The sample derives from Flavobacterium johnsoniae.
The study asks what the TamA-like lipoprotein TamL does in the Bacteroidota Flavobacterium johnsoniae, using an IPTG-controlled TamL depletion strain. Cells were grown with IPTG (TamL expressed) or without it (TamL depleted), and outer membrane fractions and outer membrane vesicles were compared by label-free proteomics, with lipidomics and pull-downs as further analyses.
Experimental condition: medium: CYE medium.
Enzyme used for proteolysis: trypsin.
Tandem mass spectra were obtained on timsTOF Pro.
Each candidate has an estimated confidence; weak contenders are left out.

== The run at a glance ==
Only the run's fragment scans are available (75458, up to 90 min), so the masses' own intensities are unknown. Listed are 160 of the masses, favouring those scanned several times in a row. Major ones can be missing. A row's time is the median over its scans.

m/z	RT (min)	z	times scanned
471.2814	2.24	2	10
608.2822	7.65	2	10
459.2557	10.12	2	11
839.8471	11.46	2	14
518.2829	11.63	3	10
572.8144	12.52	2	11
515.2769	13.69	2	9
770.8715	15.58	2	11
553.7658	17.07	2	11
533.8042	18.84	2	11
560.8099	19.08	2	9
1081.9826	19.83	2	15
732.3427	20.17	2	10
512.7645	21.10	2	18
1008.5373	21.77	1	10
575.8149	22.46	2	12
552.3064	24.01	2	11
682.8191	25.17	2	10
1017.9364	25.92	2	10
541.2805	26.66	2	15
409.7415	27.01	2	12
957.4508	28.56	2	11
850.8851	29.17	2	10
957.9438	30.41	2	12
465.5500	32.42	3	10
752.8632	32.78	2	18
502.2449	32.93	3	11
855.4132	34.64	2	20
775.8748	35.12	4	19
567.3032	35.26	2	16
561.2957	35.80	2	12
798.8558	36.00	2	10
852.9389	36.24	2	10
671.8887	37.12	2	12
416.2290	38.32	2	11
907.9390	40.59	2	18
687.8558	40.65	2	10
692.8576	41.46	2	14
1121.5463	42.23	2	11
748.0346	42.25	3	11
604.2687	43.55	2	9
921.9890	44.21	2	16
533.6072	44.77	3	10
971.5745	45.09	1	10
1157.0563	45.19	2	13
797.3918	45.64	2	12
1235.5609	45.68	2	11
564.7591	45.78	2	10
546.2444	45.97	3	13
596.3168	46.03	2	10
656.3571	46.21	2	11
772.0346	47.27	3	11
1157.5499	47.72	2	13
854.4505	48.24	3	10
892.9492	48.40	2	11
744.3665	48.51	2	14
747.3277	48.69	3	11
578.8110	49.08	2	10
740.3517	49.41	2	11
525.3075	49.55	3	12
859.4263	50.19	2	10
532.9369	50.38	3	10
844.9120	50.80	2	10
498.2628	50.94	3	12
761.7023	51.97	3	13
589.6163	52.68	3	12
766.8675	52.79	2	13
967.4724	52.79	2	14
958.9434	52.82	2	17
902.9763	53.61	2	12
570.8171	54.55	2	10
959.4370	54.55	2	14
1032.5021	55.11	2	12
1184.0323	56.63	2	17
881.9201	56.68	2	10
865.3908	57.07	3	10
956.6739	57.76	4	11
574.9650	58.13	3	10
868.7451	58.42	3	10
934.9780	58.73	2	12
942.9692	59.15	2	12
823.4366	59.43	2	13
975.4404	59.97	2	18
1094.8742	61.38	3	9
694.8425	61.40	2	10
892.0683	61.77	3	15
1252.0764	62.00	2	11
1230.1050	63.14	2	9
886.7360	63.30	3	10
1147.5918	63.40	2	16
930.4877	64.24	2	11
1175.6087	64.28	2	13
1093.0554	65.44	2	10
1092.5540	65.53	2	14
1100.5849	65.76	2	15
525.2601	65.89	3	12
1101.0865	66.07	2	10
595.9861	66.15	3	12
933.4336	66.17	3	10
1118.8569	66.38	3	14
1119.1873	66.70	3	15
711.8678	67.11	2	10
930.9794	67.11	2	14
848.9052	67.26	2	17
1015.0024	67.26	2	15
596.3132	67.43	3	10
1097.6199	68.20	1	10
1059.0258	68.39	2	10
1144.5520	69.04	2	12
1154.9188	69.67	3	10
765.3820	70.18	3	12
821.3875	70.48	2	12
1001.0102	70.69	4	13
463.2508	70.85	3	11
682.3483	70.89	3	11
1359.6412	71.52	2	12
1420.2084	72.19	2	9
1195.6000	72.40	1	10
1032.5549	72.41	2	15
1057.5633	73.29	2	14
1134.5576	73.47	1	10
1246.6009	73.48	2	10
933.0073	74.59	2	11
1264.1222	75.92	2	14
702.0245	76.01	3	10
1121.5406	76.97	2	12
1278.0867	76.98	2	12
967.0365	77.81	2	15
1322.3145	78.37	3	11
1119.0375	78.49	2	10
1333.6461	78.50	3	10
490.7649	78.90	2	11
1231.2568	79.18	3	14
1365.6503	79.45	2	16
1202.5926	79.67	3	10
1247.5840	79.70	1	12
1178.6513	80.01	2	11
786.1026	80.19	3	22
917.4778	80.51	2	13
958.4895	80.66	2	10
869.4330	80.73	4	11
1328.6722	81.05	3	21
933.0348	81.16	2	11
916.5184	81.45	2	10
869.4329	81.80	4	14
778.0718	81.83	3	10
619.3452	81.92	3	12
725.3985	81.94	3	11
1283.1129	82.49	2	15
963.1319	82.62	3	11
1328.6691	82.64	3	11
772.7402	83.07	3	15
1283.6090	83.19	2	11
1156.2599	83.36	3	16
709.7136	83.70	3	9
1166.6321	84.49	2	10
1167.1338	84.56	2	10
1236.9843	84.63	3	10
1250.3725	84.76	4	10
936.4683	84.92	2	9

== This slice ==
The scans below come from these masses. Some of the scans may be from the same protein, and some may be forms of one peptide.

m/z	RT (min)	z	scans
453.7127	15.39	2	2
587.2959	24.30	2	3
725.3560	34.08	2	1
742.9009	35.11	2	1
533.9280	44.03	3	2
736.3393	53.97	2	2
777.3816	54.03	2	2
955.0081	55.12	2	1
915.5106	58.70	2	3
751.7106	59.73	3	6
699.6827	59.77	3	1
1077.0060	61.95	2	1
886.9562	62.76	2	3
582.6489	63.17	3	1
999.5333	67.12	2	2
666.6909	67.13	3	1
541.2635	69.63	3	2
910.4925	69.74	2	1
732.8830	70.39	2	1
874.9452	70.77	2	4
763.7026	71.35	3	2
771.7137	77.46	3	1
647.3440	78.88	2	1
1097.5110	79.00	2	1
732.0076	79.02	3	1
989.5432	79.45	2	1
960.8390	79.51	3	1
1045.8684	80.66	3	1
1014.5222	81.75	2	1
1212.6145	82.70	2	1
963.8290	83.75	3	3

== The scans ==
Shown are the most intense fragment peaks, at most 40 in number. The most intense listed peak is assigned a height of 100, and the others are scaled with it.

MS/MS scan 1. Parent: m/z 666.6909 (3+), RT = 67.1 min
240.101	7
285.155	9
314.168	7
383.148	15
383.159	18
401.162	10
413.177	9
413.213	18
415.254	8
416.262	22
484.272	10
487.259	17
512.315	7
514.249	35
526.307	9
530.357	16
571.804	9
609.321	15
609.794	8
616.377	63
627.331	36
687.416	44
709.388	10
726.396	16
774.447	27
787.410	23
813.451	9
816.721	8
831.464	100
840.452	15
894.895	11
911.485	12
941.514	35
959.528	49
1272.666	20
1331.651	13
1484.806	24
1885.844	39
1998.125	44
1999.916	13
Annotation:
416.262	y3
616.377	y5
687.416	y6
774.447	y7
831.464	y8
959.528	y9
1272.666	y12
1484.806	y14
401.162	b4
514.249	b5
627.331	b6
726.396	b7
840.452	b8
911.485	b9
512.315	y4-NH3
813.451	y8-H2O
941.514	y9-H2O
383.159	b4-H2O
609.321	b6-H2O
285.155	internal VNA
314.168	internal AEI
413.213	internal VNAQ
ID: EAAEIIVNAQQGSASLLQR, probability 0.99
Source protein: DNA segregation ATPase FtsK/SpoIIIE, S-DNA-T family (SAMN05444388_106152, A0A1M5Q2U8)

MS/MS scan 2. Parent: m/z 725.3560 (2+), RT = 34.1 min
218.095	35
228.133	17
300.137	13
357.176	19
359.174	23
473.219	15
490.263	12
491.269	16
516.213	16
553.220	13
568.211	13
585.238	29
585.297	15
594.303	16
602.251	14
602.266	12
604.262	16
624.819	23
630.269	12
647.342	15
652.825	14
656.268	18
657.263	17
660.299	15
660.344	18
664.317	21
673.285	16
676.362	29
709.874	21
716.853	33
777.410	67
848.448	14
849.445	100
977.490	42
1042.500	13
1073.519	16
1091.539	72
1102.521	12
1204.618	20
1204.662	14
Annotation:
490.263	y5
676.362	y7
777.410	y8
848.448	y9
977.490	y10
1091.539	y11
1204.618	y12
359.174	b3
473.219	b4
602.266	b5
1073.519	y11-H2O
594.303	y12-NH3++
585.238	b5-NH3
656.268	b6-NH3
218.095	a2
228.133	internal IN
357.176	internal INE
ID: NMINEATSVNTAGK, probability 0.99
Source protein: SusC-like TonB-dependent receptor (Fjoh_3945, A5FCW4)

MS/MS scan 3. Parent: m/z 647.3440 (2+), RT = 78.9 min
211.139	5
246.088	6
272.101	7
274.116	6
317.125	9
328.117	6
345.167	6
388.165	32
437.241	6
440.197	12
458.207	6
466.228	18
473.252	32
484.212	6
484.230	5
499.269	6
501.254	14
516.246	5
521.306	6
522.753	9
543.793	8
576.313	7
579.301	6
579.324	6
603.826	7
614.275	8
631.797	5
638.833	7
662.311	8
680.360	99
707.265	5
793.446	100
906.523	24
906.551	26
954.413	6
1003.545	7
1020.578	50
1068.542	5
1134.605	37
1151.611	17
Annotation:
466.228	y4
579.324	y5
680.360	y6
793.446	y7
906.523	y8
1020.578	y9
1151.611	y10
576.313	y10++
388.165	b4
501.254	b5
1003.545	y9-NH3
1134.605	y10-NH3
484.230	b5-NH3
473.252	a5
638.833	p-NH3++
317.125	internal AMN
ID: AAMNILTIFGDK, probability 0.99
Source protein: RagB/SusD domain protein (Fjoh_2712, A5FGD1)

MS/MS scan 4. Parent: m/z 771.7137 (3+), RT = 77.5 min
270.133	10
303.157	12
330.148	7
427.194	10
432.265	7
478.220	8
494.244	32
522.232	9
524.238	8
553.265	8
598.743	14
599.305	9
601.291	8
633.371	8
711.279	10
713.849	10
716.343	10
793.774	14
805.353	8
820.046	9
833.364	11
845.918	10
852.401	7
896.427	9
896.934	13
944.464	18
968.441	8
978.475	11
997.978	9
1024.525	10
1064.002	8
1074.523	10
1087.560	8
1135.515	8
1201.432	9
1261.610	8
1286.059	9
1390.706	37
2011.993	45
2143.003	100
Annotation:
633.371	y5
1390.706	y11
845.918	y13++
896.427	y14++
2011.993	y16
2143.003	y17
522.232	b5
978.475	b16++
997.978	y16-NH3++
494.244	a5
896.934	y14++ isotope
ID: GIMGYTNWLNNWTEFKPNK, probability 0.90
Source protein: T9SS C-terminal target domain-containing protein (SAMN05444388_108162, A0A1M6PPE8)

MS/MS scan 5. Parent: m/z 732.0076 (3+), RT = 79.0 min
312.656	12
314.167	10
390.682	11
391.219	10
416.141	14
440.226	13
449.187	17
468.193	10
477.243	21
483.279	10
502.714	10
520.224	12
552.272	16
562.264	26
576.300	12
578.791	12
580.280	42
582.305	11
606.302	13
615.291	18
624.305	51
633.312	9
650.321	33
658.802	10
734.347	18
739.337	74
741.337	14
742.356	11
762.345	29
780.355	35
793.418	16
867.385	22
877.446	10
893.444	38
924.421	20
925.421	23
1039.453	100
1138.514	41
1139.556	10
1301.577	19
Annotation:
477.243	y4
624.305	y5
312.656	y5++
739.337	y6
867.385	y7
924.421	y8
1039.453	y9
520.224	y9++
1138.514	y10
1301.577	y11
580.280	b5
780.355	b7
893.444	b8
606.302	y5-H2O
449.187	b4-H2O
562.264	b5-H2O
633.312	b6-H2O
762.345	b7-H2O
416.141	internal DGQD
925.421	y8 isotope
ID: SMFTLAEIYVDGQDFSNTR, probability 0.99
Source protein: RagB/SusD domain protein (Fjoh_2712, A5FGD1)

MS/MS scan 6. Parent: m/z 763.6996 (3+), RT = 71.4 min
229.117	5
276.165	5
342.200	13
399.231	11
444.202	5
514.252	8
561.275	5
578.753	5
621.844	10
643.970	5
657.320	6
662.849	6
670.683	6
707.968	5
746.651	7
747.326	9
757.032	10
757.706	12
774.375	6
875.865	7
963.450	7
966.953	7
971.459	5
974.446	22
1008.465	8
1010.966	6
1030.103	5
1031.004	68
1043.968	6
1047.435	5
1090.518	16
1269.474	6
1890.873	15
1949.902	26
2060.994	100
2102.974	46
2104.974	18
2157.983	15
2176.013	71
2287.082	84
Annotation:
621.844	y10++
1890.873	y16
974.446	y17++
2060.994	y18
1031.004	y18++
2176.013	y19
229.117	b2
342.200	b3
399.231	b4
514.252	b5
1047.435	b10
2157.983	y19-H2O
757.706	p-H2O+++
ID: IDLGN(deam)GTMEDQKFELSSIYK, probability 0.65
Source protein: Hypothetical lipoprotein (Fjoh_4206, A5FC53), if the peptide is right

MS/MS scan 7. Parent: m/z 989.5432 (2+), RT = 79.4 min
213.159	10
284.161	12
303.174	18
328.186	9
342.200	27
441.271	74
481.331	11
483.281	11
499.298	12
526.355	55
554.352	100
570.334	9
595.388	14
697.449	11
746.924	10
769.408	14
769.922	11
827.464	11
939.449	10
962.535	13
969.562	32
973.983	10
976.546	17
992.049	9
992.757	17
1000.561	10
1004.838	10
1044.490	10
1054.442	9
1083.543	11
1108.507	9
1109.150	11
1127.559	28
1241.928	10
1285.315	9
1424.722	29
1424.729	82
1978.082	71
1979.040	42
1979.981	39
Annotation:
303.174	y3
499.298	y5
570.334	y6
1127.559	y10
1424.729	y13
769.408	y14++
213.159	b2
328.186	b3
441.271	b4
554.352	b5
526.355	a5
1978.082	p
342.200	internal LDL
ID: VLDLLPSLEWQNAPVGAR, probability 0.90
Source protein: ATP-dependent endonuclease of the OLD family-like protein (Fjoh_3655, A5FDQ0)

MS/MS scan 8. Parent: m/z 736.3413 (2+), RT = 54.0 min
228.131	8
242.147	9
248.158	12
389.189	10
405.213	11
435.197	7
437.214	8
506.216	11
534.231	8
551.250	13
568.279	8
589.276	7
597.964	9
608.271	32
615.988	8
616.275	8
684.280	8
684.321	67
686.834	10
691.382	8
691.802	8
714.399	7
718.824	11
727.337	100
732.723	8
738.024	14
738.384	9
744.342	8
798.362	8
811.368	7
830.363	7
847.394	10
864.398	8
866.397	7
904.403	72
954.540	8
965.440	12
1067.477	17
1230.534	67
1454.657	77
Annotation:
248.158	y2
684.321	y6
847.394	y7
904.403	y8
1067.477	y9
534.231	y9++
1230.534	y10
242.147	b2
405.213	b3
568.279	b4
830.363	y7-NH3
551.250	b4-NH3
608.271	b5-NH3
727.337	p-H2O++
ID: QIYYGYFSSDTK, probability 0.99
Source protein: Hypothetical lipoprotein (Fjoh_4206, A5FC53)

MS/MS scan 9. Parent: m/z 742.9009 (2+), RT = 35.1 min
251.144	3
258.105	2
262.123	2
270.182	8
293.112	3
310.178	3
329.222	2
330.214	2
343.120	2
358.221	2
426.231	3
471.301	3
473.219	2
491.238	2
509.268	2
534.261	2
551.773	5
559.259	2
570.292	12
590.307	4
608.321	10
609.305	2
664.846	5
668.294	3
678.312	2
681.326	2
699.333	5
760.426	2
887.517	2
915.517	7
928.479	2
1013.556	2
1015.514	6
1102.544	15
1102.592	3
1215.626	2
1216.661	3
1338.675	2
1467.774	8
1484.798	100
Annotation:
310.178	y2
570.292	y4
699.333	y5
928.479	y7
1015.514	y8
1102.544	y9
551.773	y9++
1215.626	y10
608.321	y10++
664.846	y11++
270.182	b3
915.517	b9
1338.675	b12
681.326	y5-H2O
887.517	a9
1484.798	p
ID: GVIISSTKEPYYK, probability 0.99
Source protein: NlpC/P60 family protein (SAMN05444388_101515, A0A1M5GQA4)

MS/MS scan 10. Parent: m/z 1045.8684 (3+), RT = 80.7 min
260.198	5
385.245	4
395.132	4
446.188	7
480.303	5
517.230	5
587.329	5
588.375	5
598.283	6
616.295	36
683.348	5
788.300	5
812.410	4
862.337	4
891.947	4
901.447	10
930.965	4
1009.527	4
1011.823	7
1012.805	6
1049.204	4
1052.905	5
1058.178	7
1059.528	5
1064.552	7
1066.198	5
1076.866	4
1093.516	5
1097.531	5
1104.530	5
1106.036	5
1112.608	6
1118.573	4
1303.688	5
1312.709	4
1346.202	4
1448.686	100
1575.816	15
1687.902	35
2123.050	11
Annotation:
260.198	y2
588.375	y5
1448.686	y13
930.965	y17++
2123.050	y19
1118.573	y20++
446.188	b4
517.230	b5
616.295	b6
1112.608	b11
1687.902	b16
598.283	b6-H2O
ID: TENTAVANVLVYEGLLPC(cam)ADC(cam)SGIQTVLK, probability 0.90
Source protein: Hypothetical lipoprotein (Fjoh_4206, A5FC53)

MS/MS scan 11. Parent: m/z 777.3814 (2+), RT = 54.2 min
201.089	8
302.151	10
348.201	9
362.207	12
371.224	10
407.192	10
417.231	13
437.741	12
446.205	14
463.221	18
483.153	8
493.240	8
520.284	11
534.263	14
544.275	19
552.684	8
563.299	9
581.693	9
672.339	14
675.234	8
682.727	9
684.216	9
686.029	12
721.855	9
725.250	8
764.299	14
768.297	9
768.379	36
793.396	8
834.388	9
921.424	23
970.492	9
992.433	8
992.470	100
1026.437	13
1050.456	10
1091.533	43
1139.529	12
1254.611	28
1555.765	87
Annotation:
407.192	y3
520.284	y4
921.424	y8
992.470	y9
1091.533	y10
1254.611	y11
201.089	b2
463.221	b4
544.275	b5-H2O
768.379	p-H2O++
362.207	internal VYV
ID: EAVYVAENASLEMK, probability 0.99
Source protein: T9SS C-terminal target domain-containing protein (SAMN05444388_108162, A0A1M6PPE8)

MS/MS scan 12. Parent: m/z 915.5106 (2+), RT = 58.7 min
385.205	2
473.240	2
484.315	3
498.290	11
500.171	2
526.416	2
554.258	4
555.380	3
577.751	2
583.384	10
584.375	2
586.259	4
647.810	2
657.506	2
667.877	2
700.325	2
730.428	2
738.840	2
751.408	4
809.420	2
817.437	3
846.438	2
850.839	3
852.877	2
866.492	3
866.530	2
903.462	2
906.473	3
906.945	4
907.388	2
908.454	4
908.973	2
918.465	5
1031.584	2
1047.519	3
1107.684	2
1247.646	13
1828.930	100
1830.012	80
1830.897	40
Annotation:
1247.646	y11
484.315	b4
583.384	b5
866.530	b8
1107.684	b10
1830.012	p
ID: IKELVPSVQLYSSNPR, probability 0.90
Source protein: Iron complex outermembrane recepter protein (SAMN05444388_113106, A0A1M5UDH3)

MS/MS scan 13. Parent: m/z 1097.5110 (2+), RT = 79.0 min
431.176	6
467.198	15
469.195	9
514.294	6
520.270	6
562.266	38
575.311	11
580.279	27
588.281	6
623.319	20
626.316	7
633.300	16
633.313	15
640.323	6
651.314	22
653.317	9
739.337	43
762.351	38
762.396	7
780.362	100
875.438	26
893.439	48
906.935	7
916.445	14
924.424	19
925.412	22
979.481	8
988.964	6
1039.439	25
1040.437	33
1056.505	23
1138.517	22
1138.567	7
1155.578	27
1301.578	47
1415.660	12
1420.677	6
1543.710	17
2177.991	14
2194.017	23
The same neutral mass as scan 5, at another charge and at about the same time. Recurring here: that scan's b5, b7, b8, y6, y8, y9, y10 and y11.
Annotation:
739.337	y6
924.424	y8
1039.439	y9
1138.517	y10
1301.578	y11
1543.710	y13
467.198	b4
580.279	b5
651.314	b6
780.362	b7
893.439	b8
1056.505	b9
1155.578	b10
979.481	y17-H2O++
562.266	b5-H2O
633.300	b6-H2O
762.351	b7-H2O
875.438	b8-H2O
623.319	a6
2194.017	p
ID: SMFTLAEIYVDGQDFSNTR, probability 0.99
Source protein: RagB/SusD domain protein (Fjoh_2712, A5FGD1)

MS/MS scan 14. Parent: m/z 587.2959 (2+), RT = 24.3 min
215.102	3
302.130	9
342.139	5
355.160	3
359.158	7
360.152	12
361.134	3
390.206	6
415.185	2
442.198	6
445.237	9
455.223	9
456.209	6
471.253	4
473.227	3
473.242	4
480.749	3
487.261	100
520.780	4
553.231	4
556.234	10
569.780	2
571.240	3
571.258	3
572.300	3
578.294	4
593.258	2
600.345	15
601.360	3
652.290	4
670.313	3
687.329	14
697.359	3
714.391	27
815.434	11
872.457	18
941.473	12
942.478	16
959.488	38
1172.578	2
Annotation:
390.206	y4
487.261	y5
600.345	y6
714.391	y7
815.434	y8
872.457	y9
959.488	y10
215.102	b2
302.130	b3
359.158	b4
687.329	b7
697.359	y7-NH3
941.473	y10-H2O
520.780	y11-H2O++
556.234	b6-H2O
578.294	p-H2O++
360.152	internal SGTN
ID: DVSGTNLPGASR, probability 0.99
Source protein: Iron complex outermembrane recepter protein (SAMN05444388_113106, A0A1M5UDH3)

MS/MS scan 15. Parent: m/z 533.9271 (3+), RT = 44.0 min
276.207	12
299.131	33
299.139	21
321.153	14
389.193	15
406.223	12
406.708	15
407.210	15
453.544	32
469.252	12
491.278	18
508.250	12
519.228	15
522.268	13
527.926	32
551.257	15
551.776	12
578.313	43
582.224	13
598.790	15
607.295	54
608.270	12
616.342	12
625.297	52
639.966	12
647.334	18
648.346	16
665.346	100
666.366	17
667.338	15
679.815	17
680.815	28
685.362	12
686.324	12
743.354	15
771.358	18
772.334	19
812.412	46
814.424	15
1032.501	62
Annotation:
491.278	y4
578.313	y5
665.346	y6
812.412	y7
406.708	y7++
1032.501	y9
679.815	y11++
453.544	y11+++
625.297	b5
647.334	y6-H2O
608.270	b5-NH3
527.926	p-H2O+++
407.210	y7++ isotope
ID: QIYYGYFSSDTKK, probability 0.99
Source protein: Hypothetical lipoprotein (Fjoh_4206, A5FC53)

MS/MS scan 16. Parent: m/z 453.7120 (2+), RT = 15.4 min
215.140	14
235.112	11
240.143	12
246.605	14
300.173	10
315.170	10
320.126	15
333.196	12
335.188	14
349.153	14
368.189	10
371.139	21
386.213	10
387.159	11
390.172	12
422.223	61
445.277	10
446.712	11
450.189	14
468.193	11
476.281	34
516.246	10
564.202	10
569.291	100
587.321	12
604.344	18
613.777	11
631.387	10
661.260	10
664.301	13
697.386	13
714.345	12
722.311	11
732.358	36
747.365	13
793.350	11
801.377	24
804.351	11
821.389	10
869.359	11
Annotation:
335.188	y3
422.223	y4
569.291	y5
732.358	y6
714.345	y6-H2O
801.377	y7-H2O
320.126	b3-H2O
ID: SSYFSSTK, probability 0.99
Source protein: T9SS C-terminal target domain-containing protein (SAMN05444388_108162, A0A1M6PPE8)

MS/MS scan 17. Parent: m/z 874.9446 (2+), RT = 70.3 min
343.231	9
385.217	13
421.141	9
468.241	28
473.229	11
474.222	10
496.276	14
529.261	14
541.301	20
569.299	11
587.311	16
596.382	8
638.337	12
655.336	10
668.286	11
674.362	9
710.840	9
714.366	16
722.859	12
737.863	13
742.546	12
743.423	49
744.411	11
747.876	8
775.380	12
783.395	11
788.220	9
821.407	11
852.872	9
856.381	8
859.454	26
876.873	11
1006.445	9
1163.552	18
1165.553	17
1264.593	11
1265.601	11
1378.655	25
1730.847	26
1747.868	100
Annotation:
743.423	y6
1163.552	y10
1264.593	y11
1378.655	y12
1006.445	b10
385.217	y3-NH3
737.863	y13-NH3++
468.241	b5-NH3
569.299	b6-NH3
655.336	b7-H2O
421.141	internal SSMD
1265.601	y11 isotope
ID: TGVINTSSMDPMLLNR, probability 0.90
Source protein: Type IX secretion system membrane protein PorP/SprF (Fjoh_4749, A5FAM8)

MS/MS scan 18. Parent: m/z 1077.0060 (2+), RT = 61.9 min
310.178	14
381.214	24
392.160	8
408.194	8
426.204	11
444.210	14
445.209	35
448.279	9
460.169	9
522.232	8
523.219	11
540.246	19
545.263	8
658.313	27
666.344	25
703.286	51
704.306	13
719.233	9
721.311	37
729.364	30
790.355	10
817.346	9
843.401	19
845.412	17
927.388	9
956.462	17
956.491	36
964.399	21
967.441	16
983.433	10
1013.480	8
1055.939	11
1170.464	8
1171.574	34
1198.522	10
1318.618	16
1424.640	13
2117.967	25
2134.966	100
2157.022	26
Annotation:
310.178	y2
381.214	y3
658.313	y5
729.364	y6
843.401	y7
956.491	y8
1171.574	y10
1318.618	y11
444.210	b4
721.311	b6
1424.640	b12
426.204	b4-H2O
540.246	b5-H2O
817.346	b7-H2O
964.399	b8-H2O
ID: ENVTNYNFSQLNANYAYK, probability 0.99
Source protein: Type IX secretion system membrane protein PorP/SprF (Fjoh_4749, A5FAM8)

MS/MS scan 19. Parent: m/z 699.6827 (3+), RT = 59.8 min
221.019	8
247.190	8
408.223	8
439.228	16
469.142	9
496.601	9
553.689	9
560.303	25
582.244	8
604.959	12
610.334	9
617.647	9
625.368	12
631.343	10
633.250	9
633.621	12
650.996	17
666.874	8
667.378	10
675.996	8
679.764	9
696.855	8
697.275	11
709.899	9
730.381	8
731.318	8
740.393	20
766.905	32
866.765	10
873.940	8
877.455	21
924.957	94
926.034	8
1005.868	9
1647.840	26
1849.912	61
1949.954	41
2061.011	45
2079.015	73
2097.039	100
Annotation:
625.368	y7
740.393	y8
877.455	y9
439.228	y9++
766.905	y15++
1647.840	y16
924.957	y18++
1949.954	y19
ID: FTSNDDSLVLQHDAGPPGVK, probability 0.90
Source protein: RagB/SusD domain protein (Fjoh_2712, A5FGD1)

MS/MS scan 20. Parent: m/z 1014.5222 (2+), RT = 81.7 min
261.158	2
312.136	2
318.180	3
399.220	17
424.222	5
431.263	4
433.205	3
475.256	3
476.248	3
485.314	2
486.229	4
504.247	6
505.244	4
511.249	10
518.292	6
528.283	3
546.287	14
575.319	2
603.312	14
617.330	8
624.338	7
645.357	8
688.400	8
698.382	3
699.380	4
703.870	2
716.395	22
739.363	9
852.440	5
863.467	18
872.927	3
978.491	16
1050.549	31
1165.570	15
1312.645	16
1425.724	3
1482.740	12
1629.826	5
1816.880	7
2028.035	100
Annotation:
424.222	y3
511.249	y4
624.338	y5
739.363	y6
852.440	y7
1050.549	y9
1165.570	y10
1312.645	y11
1425.724	y12
1482.740	y13
1629.826	y14
872.927	y15++
399.220	b4
546.287	b5
603.312	b6
716.395	b7
863.467	b8
978.491	b9
528.283	b5-H2O
698.382	b7-H2O
518.292	a5
575.319	a6
688.400	a7
2028.035	p
261.158	internal LF
318.180	internal FGL
433.205	internal VADF
ID: LVADFGLFDPTLDLSNYK, probability 0.99
Source protein: DNA segregation ATPase FtsK/SpoIIIE, S-DNA-T family (SAMN05444388_106152, A0A1M5Q2U8)

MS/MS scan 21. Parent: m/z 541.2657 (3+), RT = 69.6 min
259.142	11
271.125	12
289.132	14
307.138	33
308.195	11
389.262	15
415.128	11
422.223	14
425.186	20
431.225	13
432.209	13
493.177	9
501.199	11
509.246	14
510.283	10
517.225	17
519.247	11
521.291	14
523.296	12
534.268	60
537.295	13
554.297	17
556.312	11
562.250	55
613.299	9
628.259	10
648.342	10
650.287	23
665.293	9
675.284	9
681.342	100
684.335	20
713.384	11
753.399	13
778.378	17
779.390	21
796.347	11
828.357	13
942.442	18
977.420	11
Annotation:
307.138	y2
534.268	y4
681.342	y5
389.262	b3
778.378	b6
289.132	y2-H2O
ID: IKFEEMYFNLC(cam)K, probability 0.90
Source protein: T9SS C-terminal target domain-containing protein (SAMN05444388_108162, A0A1M6PPE8)

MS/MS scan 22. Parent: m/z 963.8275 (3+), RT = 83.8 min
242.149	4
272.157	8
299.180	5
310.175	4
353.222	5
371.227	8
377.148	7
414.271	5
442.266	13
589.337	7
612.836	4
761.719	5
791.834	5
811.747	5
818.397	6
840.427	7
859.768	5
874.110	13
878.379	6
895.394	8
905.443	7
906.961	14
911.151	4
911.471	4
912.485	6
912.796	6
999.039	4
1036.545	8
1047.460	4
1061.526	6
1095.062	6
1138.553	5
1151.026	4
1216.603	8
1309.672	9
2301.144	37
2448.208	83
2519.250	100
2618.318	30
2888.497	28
Annotation:
310.175	y2
1036.545	y18++
2301.144	y20
2448.208	y21
2519.250	y22
2618.318	y23
1309.672	y23++
272.157	b3
371.227	b4
442.266	b5
589.337	b6
818.397	b8
353.222	b4-H2O
1061.526	b10-NH3
414.271	a5
377.148	internal FDN
ID: SALVAFDNFIADFPGTPLKEDALFYK, probability 0.60
Source protein: Beta-barrel assembly machine subunit BamD (SAMN05444388_104107, A0A1M5MAH7), if the peptide is right

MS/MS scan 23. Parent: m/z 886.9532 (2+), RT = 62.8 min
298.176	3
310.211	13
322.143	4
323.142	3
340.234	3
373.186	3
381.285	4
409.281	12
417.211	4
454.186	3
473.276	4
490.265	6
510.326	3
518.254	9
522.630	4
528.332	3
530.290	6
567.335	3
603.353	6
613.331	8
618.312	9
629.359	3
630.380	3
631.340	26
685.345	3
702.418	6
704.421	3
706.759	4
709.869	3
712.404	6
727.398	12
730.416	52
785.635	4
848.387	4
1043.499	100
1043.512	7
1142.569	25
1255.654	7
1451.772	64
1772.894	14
Annotation:
618.312	y6
1043.499	y10
1142.569	y11
1255.654	y12
1451.772	y14
322.143	b3
518.254	b5
631.340	b6
730.416	b7
613.331	b6-H2O
712.404	b7-H2O
490.265	a5
603.353	a6
702.418	a7
310.211	internal PVL
409.281	internal PVLV
417.211	internal GYPV
473.276	internal YPVL
ID: TGYPVLVPVNDPTGDTK, probability 0.90
Source protein: RagB/SusD domain protein (Fjoh_2712, A5FGD1)

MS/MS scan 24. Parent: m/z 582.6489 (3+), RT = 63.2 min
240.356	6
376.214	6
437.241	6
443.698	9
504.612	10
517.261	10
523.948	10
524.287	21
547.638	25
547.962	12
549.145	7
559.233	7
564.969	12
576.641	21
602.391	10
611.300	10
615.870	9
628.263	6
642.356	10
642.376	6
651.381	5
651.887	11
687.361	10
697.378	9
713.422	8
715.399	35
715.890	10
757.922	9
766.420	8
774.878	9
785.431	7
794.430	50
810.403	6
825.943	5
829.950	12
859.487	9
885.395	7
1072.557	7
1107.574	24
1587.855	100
Annotation:
376.214	y3
602.391	y5
859.487	y7
715.399	y12++
1587.855	y14
794.430	y14++
829.950	y15++
713.422	y6-NH3
642.356	y11-NH3++
785.431	y14-H2O++
628.263	b7-H2O
576.641	p-H2O+++
ID: SAGTEAEKIEQIITQK, probability 0.90
Source protein: RagB/SusD domain protein (Fjoh_2712, A5FGD1)

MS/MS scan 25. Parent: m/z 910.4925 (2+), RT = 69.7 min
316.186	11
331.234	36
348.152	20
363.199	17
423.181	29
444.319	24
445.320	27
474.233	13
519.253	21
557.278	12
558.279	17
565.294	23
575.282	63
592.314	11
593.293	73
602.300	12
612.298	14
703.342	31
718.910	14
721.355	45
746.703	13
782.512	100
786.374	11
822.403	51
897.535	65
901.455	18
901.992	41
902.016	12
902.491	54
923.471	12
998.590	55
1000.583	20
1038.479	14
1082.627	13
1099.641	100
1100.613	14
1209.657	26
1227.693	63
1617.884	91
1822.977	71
Annotation:
331.234	y3
444.319	y4
782.512	y7
897.535	y8
998.590	y9
1099.641	y10
1227.693	y11
1617.884	y15
423.181	b4
593.293	b6
721.355	b7
822.403	b8
1038.479	b10
1082.627	y10-NH3
718.910	y14-H2O++
348.152	b3-H2O
575.282	b6-H2O
703.342	b7-H2O
565.294	a6
901.992	p-NH3++
902.491	p-NH3++ isotope
ID: TTYGGLQTTDPQLLALK, probability 0.99
Source protein: Iron complex outermembrane recepter protein (SAMN05444388_113106, A0A1M5UDH3)

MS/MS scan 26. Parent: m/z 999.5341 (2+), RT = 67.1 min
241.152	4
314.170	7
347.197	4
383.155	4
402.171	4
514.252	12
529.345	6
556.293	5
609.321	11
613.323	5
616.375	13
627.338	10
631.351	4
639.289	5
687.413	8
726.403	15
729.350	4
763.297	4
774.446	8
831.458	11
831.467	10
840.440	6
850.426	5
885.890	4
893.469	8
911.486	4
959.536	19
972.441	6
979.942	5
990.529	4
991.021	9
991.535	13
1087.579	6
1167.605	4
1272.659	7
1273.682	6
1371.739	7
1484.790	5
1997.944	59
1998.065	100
The same neutral mass as scan 1, at another charge and at about the same time. The peaks in common include that scan's b9, y5, y6, y7, y8, y9, y12 and y14.
Annotation:
529.345	y4
616.375	y5
687.413	y6
774.446	y7
831.467	y8
959.536	y9
1087.579	y10
1272.659	y12
1371.739	y13
1484.790	y14
514.252	b5
627.338	b6
726.403	b7
840.440	b8
911.486	b9
1167.605	b11
383.155	b4-H2O
609.321	b6-H2O
893.469	b9-H2O
990.529	p-H2O++
991.021	p-NH3++
1998.065	p
314.170	internal AEI
ID: EAAEIIVNAQQGSASLLQR, probability 0.99
Source protein: DNA segregation ATPase FtsK/SpoIIIE, S-DNA-T family (SAMN05444388_106152, A0A1M5Q2U8)

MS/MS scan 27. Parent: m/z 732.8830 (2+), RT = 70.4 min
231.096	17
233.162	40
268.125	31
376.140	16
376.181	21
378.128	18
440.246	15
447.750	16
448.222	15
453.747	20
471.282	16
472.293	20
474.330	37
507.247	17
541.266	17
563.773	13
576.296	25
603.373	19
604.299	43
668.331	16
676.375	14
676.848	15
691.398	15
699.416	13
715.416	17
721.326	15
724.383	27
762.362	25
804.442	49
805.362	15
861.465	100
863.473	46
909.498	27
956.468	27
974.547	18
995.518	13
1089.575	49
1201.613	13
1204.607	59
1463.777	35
Annotation:
474.330	y4
603.373	y5
804.442	y7
861.465	y8
974.547	y9
1089.575	y10
1204.607	y11
376.181	b3
604.299	b5
233.162	a2
724.383	p-NH3++
231.096	internal ET
378.128	internal FDD
ID: IFDDLGNSETLLK, probability 0.99
Source protein: ATP-dependent endonuclease of the OLD family-like protein (Fjoh_3655, A5FDQ0)

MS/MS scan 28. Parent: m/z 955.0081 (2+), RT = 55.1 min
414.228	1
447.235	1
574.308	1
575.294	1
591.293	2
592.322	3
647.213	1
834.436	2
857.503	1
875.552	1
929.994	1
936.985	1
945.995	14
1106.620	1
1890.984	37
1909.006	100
Annotation:
591.293	y5
834.436	y15++
592.322	b5
574.308	b5-H2O
575.294	b5-NH3
857.503	b8-H2O
945.995	p-H2O++
1909.006	p
ID: QINHVGLITEVNSDEIK, probability 0.60
Source protein: NlpC/P60 family protein (SAMN05444388_101515, A0A1M5GQA4), if the peptide is right

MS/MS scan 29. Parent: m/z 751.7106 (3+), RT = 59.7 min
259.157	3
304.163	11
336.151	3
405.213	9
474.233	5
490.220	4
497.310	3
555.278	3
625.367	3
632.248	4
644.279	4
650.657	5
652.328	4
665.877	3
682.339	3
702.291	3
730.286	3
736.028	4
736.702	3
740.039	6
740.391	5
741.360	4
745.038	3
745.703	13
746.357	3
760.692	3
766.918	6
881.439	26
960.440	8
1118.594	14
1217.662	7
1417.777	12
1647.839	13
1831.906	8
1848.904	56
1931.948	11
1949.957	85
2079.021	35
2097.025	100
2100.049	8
Against scan 19, this peptide measures about 156.08 Da heavier. Recurring here: scan 19's y7, y8, y16 and y19.
Annotation:
497.310	y5
625.367	y7
740.391	y8
1118.594	y11
1217.662	y12
665.877	y13++
1417.777	y14
1647.839	y16
881.439	y17++
1848.904	y18
1949.957	y19
650.657	y19+++
2097.025	y20
304.163	b3
405.213	b4
1931.948	y19-H2O
2079.021	y20-H2O
474.233	b5-H2O
745.703	p-H2O+++
ID: GVFTSNDDSLVLQHDAGPPGVK, probability 0.99
Source protein: RagB/SusD domain protein (Fjoh_2712, A5FGD1)

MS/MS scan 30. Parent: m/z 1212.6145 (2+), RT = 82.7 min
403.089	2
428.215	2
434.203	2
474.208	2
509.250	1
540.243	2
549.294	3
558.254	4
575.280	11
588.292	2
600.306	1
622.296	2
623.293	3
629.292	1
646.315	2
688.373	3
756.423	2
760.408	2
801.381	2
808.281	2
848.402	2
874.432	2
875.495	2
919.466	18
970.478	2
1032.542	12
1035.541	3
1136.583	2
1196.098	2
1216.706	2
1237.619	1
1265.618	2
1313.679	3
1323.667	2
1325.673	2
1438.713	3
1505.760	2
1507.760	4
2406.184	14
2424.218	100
Annotation:
622.296	y5
919.466	y8
1032.542	y9
1323.667	y11
575.280	b5
688.373	b6
874.432	b8
1505.760	b13
558.254	b5-NH3
970.478	b9-NH3
2424.218	p
ID: QFDAIIADLNYQLPSLNAFDR, probability 0.90
Source protein: Iron complex outermembrane recepter protein (SAMN05444388_113106, A0A1M5UDH3)

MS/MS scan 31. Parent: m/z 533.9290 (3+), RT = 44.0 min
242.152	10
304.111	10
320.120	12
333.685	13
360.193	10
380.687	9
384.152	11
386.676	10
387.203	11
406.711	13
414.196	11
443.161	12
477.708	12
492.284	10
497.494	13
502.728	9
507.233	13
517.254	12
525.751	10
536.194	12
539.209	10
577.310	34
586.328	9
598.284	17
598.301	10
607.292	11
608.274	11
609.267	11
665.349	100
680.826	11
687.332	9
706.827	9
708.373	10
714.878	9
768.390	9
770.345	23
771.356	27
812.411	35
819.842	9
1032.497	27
Same precursor as scan 15 and at about the same time. The peaks in common include scan 15's y6, y7, y7++ and y9.
Annotation:
665.349	y6
812.411	y7
406.711	y7++
1032.497	y9
598.284	y10++
242.152	b2
387.203	b3-H2O
607.292	b5-H2O
608.274	b5-NH3
770.345	b6-H2O
304.111	internal SDT
384.152	internal YYG
ID: QIYYGYFSSDTKK, probability 0.90
Source protein: Hypothetical lipoprotein (Fjoh_4206, A5FC53)

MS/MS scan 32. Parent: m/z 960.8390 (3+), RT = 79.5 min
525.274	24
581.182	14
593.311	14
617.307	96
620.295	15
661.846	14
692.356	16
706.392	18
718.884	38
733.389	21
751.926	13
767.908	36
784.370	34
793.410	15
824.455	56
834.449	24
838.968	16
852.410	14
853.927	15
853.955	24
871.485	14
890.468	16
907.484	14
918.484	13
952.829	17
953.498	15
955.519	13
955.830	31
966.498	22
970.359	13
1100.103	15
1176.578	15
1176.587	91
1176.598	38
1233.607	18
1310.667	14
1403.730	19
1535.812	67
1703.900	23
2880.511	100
Annotation:
1176.587	y11
1233.607	y12
617.307	y12++
1310.667	y24++
767.908	b13++
824.455	b14++
890.468	y8-H2O
ID: LFEYMVSNRPIIAIGPNGSDFADIIK, probability 0.60
Source protein: Glycosyltransferase Family 4 (SAMN05444388_105171, A0A1M5NYJ2), if the peptide is right

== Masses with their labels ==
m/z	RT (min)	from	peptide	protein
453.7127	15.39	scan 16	SSYFSSTK	T9SS C-terminal target domain-containing protein (A0A1M6PPE8)
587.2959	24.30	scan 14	DVSGTNLPGASR	Iron complex outermembrane recepter protein (A0A1M5UDH3)
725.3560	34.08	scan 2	NMINEATSVNTAGK	SusC-like TonB-dependent receptor (A5FCW4)
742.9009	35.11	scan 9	GVIISSTKEPYYK	NlpC/P60 family protein (A0A1M5GQA4)
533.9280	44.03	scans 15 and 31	QIYYGYFSSDTKK	Hypothetical lipoprotein (A5FC53)
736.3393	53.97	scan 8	QIYYGYFSSDTK	Hypothetical lipoprotein (A5FC53)
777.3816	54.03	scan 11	EAVYVAENASLEMK	T9SS C-terminal target domain-containing protein (A0A1M6PPE8)
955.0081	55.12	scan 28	QINHVGLITEVNSDEIK (uncertain)	NlpC/P60 family protein (A0A1M5GQA4), if the peptide is right
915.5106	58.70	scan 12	IKELVPSVQLYSSNPR	Iron complex outermembrane recepter protein (A0A1M5UDH3)
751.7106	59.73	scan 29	GVFTSNDDSLVLQHDAGPPGVK	RagB/SusD domain protein (A5FGD1)
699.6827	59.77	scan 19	FTSNDDSLVLQHDAGPPGVK	RagB/SusD domain protein (A5FGD1)
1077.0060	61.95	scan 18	ENVTNYNFSQLNANYAYK	Type IX secretion system membrane protein PorP/SprF (A5FAM8)
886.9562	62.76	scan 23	TGYPVLVPVNDPTGDTK	RagB/SusD domain protein (A5FGD1)
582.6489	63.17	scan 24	SAGTEAEKIEQIITQK	RagB/SusD domain protein (A5FGD1)
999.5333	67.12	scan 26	EAAEIIVNAQQGSASLLQR	DNA segregation ATPase FtsK/SpoIIIE, S-DNA-T family (A0A1M5Q2U8)
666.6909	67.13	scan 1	EAAEIIVNAQQGSASLLQR	DNA segregation ATPase FtsK/SpoIIIE, S-DNA-T family (A0A1M5Q2U8)
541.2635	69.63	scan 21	IKFEEMYFNLC(cam)K	T9SS C-terminal target domain-containing protein (A0A1M6PPE8)
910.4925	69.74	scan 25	TTYGGLQTTDPQLLALK	Iron complex outermembrane recepter protein (A0A1M5UDH3)
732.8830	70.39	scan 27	IFDDLGNSETLLK	ATP-dependent endonuclease of the OLD family-like protein (A5FDQ0)
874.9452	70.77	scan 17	TGVINTSSMDPMLLNR	Type IX secretion system membrane protein PorP/SprF (A5FAM8)
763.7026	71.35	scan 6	IDLGN(deam)GTMEDQKFELSSIYK (uncertain)	Hypothetical lipoprotein (A5FC53), if the peptide is right
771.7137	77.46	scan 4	GIMGYTNWLNNWTEFKPNK	T9SS C-terminal target domain-containing protein (A0A1M6PPE8)
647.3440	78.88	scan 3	AAMNILTIFGDK	RagB/SusD domain protein (A5FGD1)
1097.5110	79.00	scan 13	SMFTLAEIYVDGQDFSNTR	RagB/SusD domain protein (A5FGD1)
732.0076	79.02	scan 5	SMFTLAEIYVDGQDFSNTR	RagB/SusD domain protein (A5FGD1)
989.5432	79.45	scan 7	VLDLLPSLEWQNAPVGAR	ATP-dependent endonuclease of the OLD family-like protein (A5FDQ0)
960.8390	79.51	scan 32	LFEYMVSNRPIIAIGPNGSDFADIIK (uncertain)	Glycosyltransferase Family 4 (A0A1M5NYJ2), if the peptide is right
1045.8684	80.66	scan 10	TENTAVANVLVYEGLLPC(cam)ADC(cam)SGIQTVLK	Hypothetical lipoprotein (A5FC53)
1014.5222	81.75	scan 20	LVADFGLFDPTLDLSNYK	DNA segregation ATPase FtsK/SpoIIIE, S-DNA-T family (A0A1M5Q2U8)
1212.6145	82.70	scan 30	QFDAIIADLNYQLPSLNAFDR	Iron complex outermembrane recepter protein (A0A1M5UDH3)
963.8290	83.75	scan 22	SALVAFDNFIADFPGTPLKEDALFYK (uncertain)	Beta-barrel assembly machine subunit BamD (A0A1M5MAH7), if the peptide is right

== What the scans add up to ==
- Scans 1, 20 and 26: 2 peptides of DNA segregation ATPase FtsK/SpoIIIE, S-DNA-T family (SAMN05444388_106152, A0A1M5Q2U8). These scans cover residues 310-327 and 748-766 of its 816 residues.
- Scans 3, 5, 13, 19, 23, 24 and 29: 6 peptides of RagB/SusD domain protein (Fjoh_2712, A5FGD1). These scans cover residues 43-61, 238-259, 383-394, 414-429 and 447-463 of its 504 residues.
- Scans 4, 11, 16 and 21: 4 peptides of T9SS C-terminal target domain-containing protein (SAMN05444388_108162, A0A1M6PPE8). These scans cover residues 24-42, 260-267, 318-331 and 358-369 of its 430 residues.
- Scans 7 and 27: 2 peptides of ATP-dependent endonuclease of the OLD family-like protein (Fjoh_3655, A5FDQ0). These scans cover residues 66-78 and 101-118 of its 793 residues.
- Scans 8, 10, 15 and 31: 3 peptides of Hypothetical lipoprotein (Fjoh_4206, A5FC53). These scans cover residues 38-66 and 126-138 of its 161 residues. Scan 6 may belong here too.
- Scans 12, 14, 25 and 30: 4 peptides of Iron complex outermembrane recepter protein (SAMN05444388_113106, A0A1M5UDH3). These scans cover residues 143-158, 343-363, 537-553 and 727-738 of its 848 residues.
- Scans 17 and 18: 2 peptides of Type IX secretion system membrane protein PorP/SprF (Fjoh_4749, A5FAM8). These scans cover residues 90-107 and 144-159 of its 333 residues.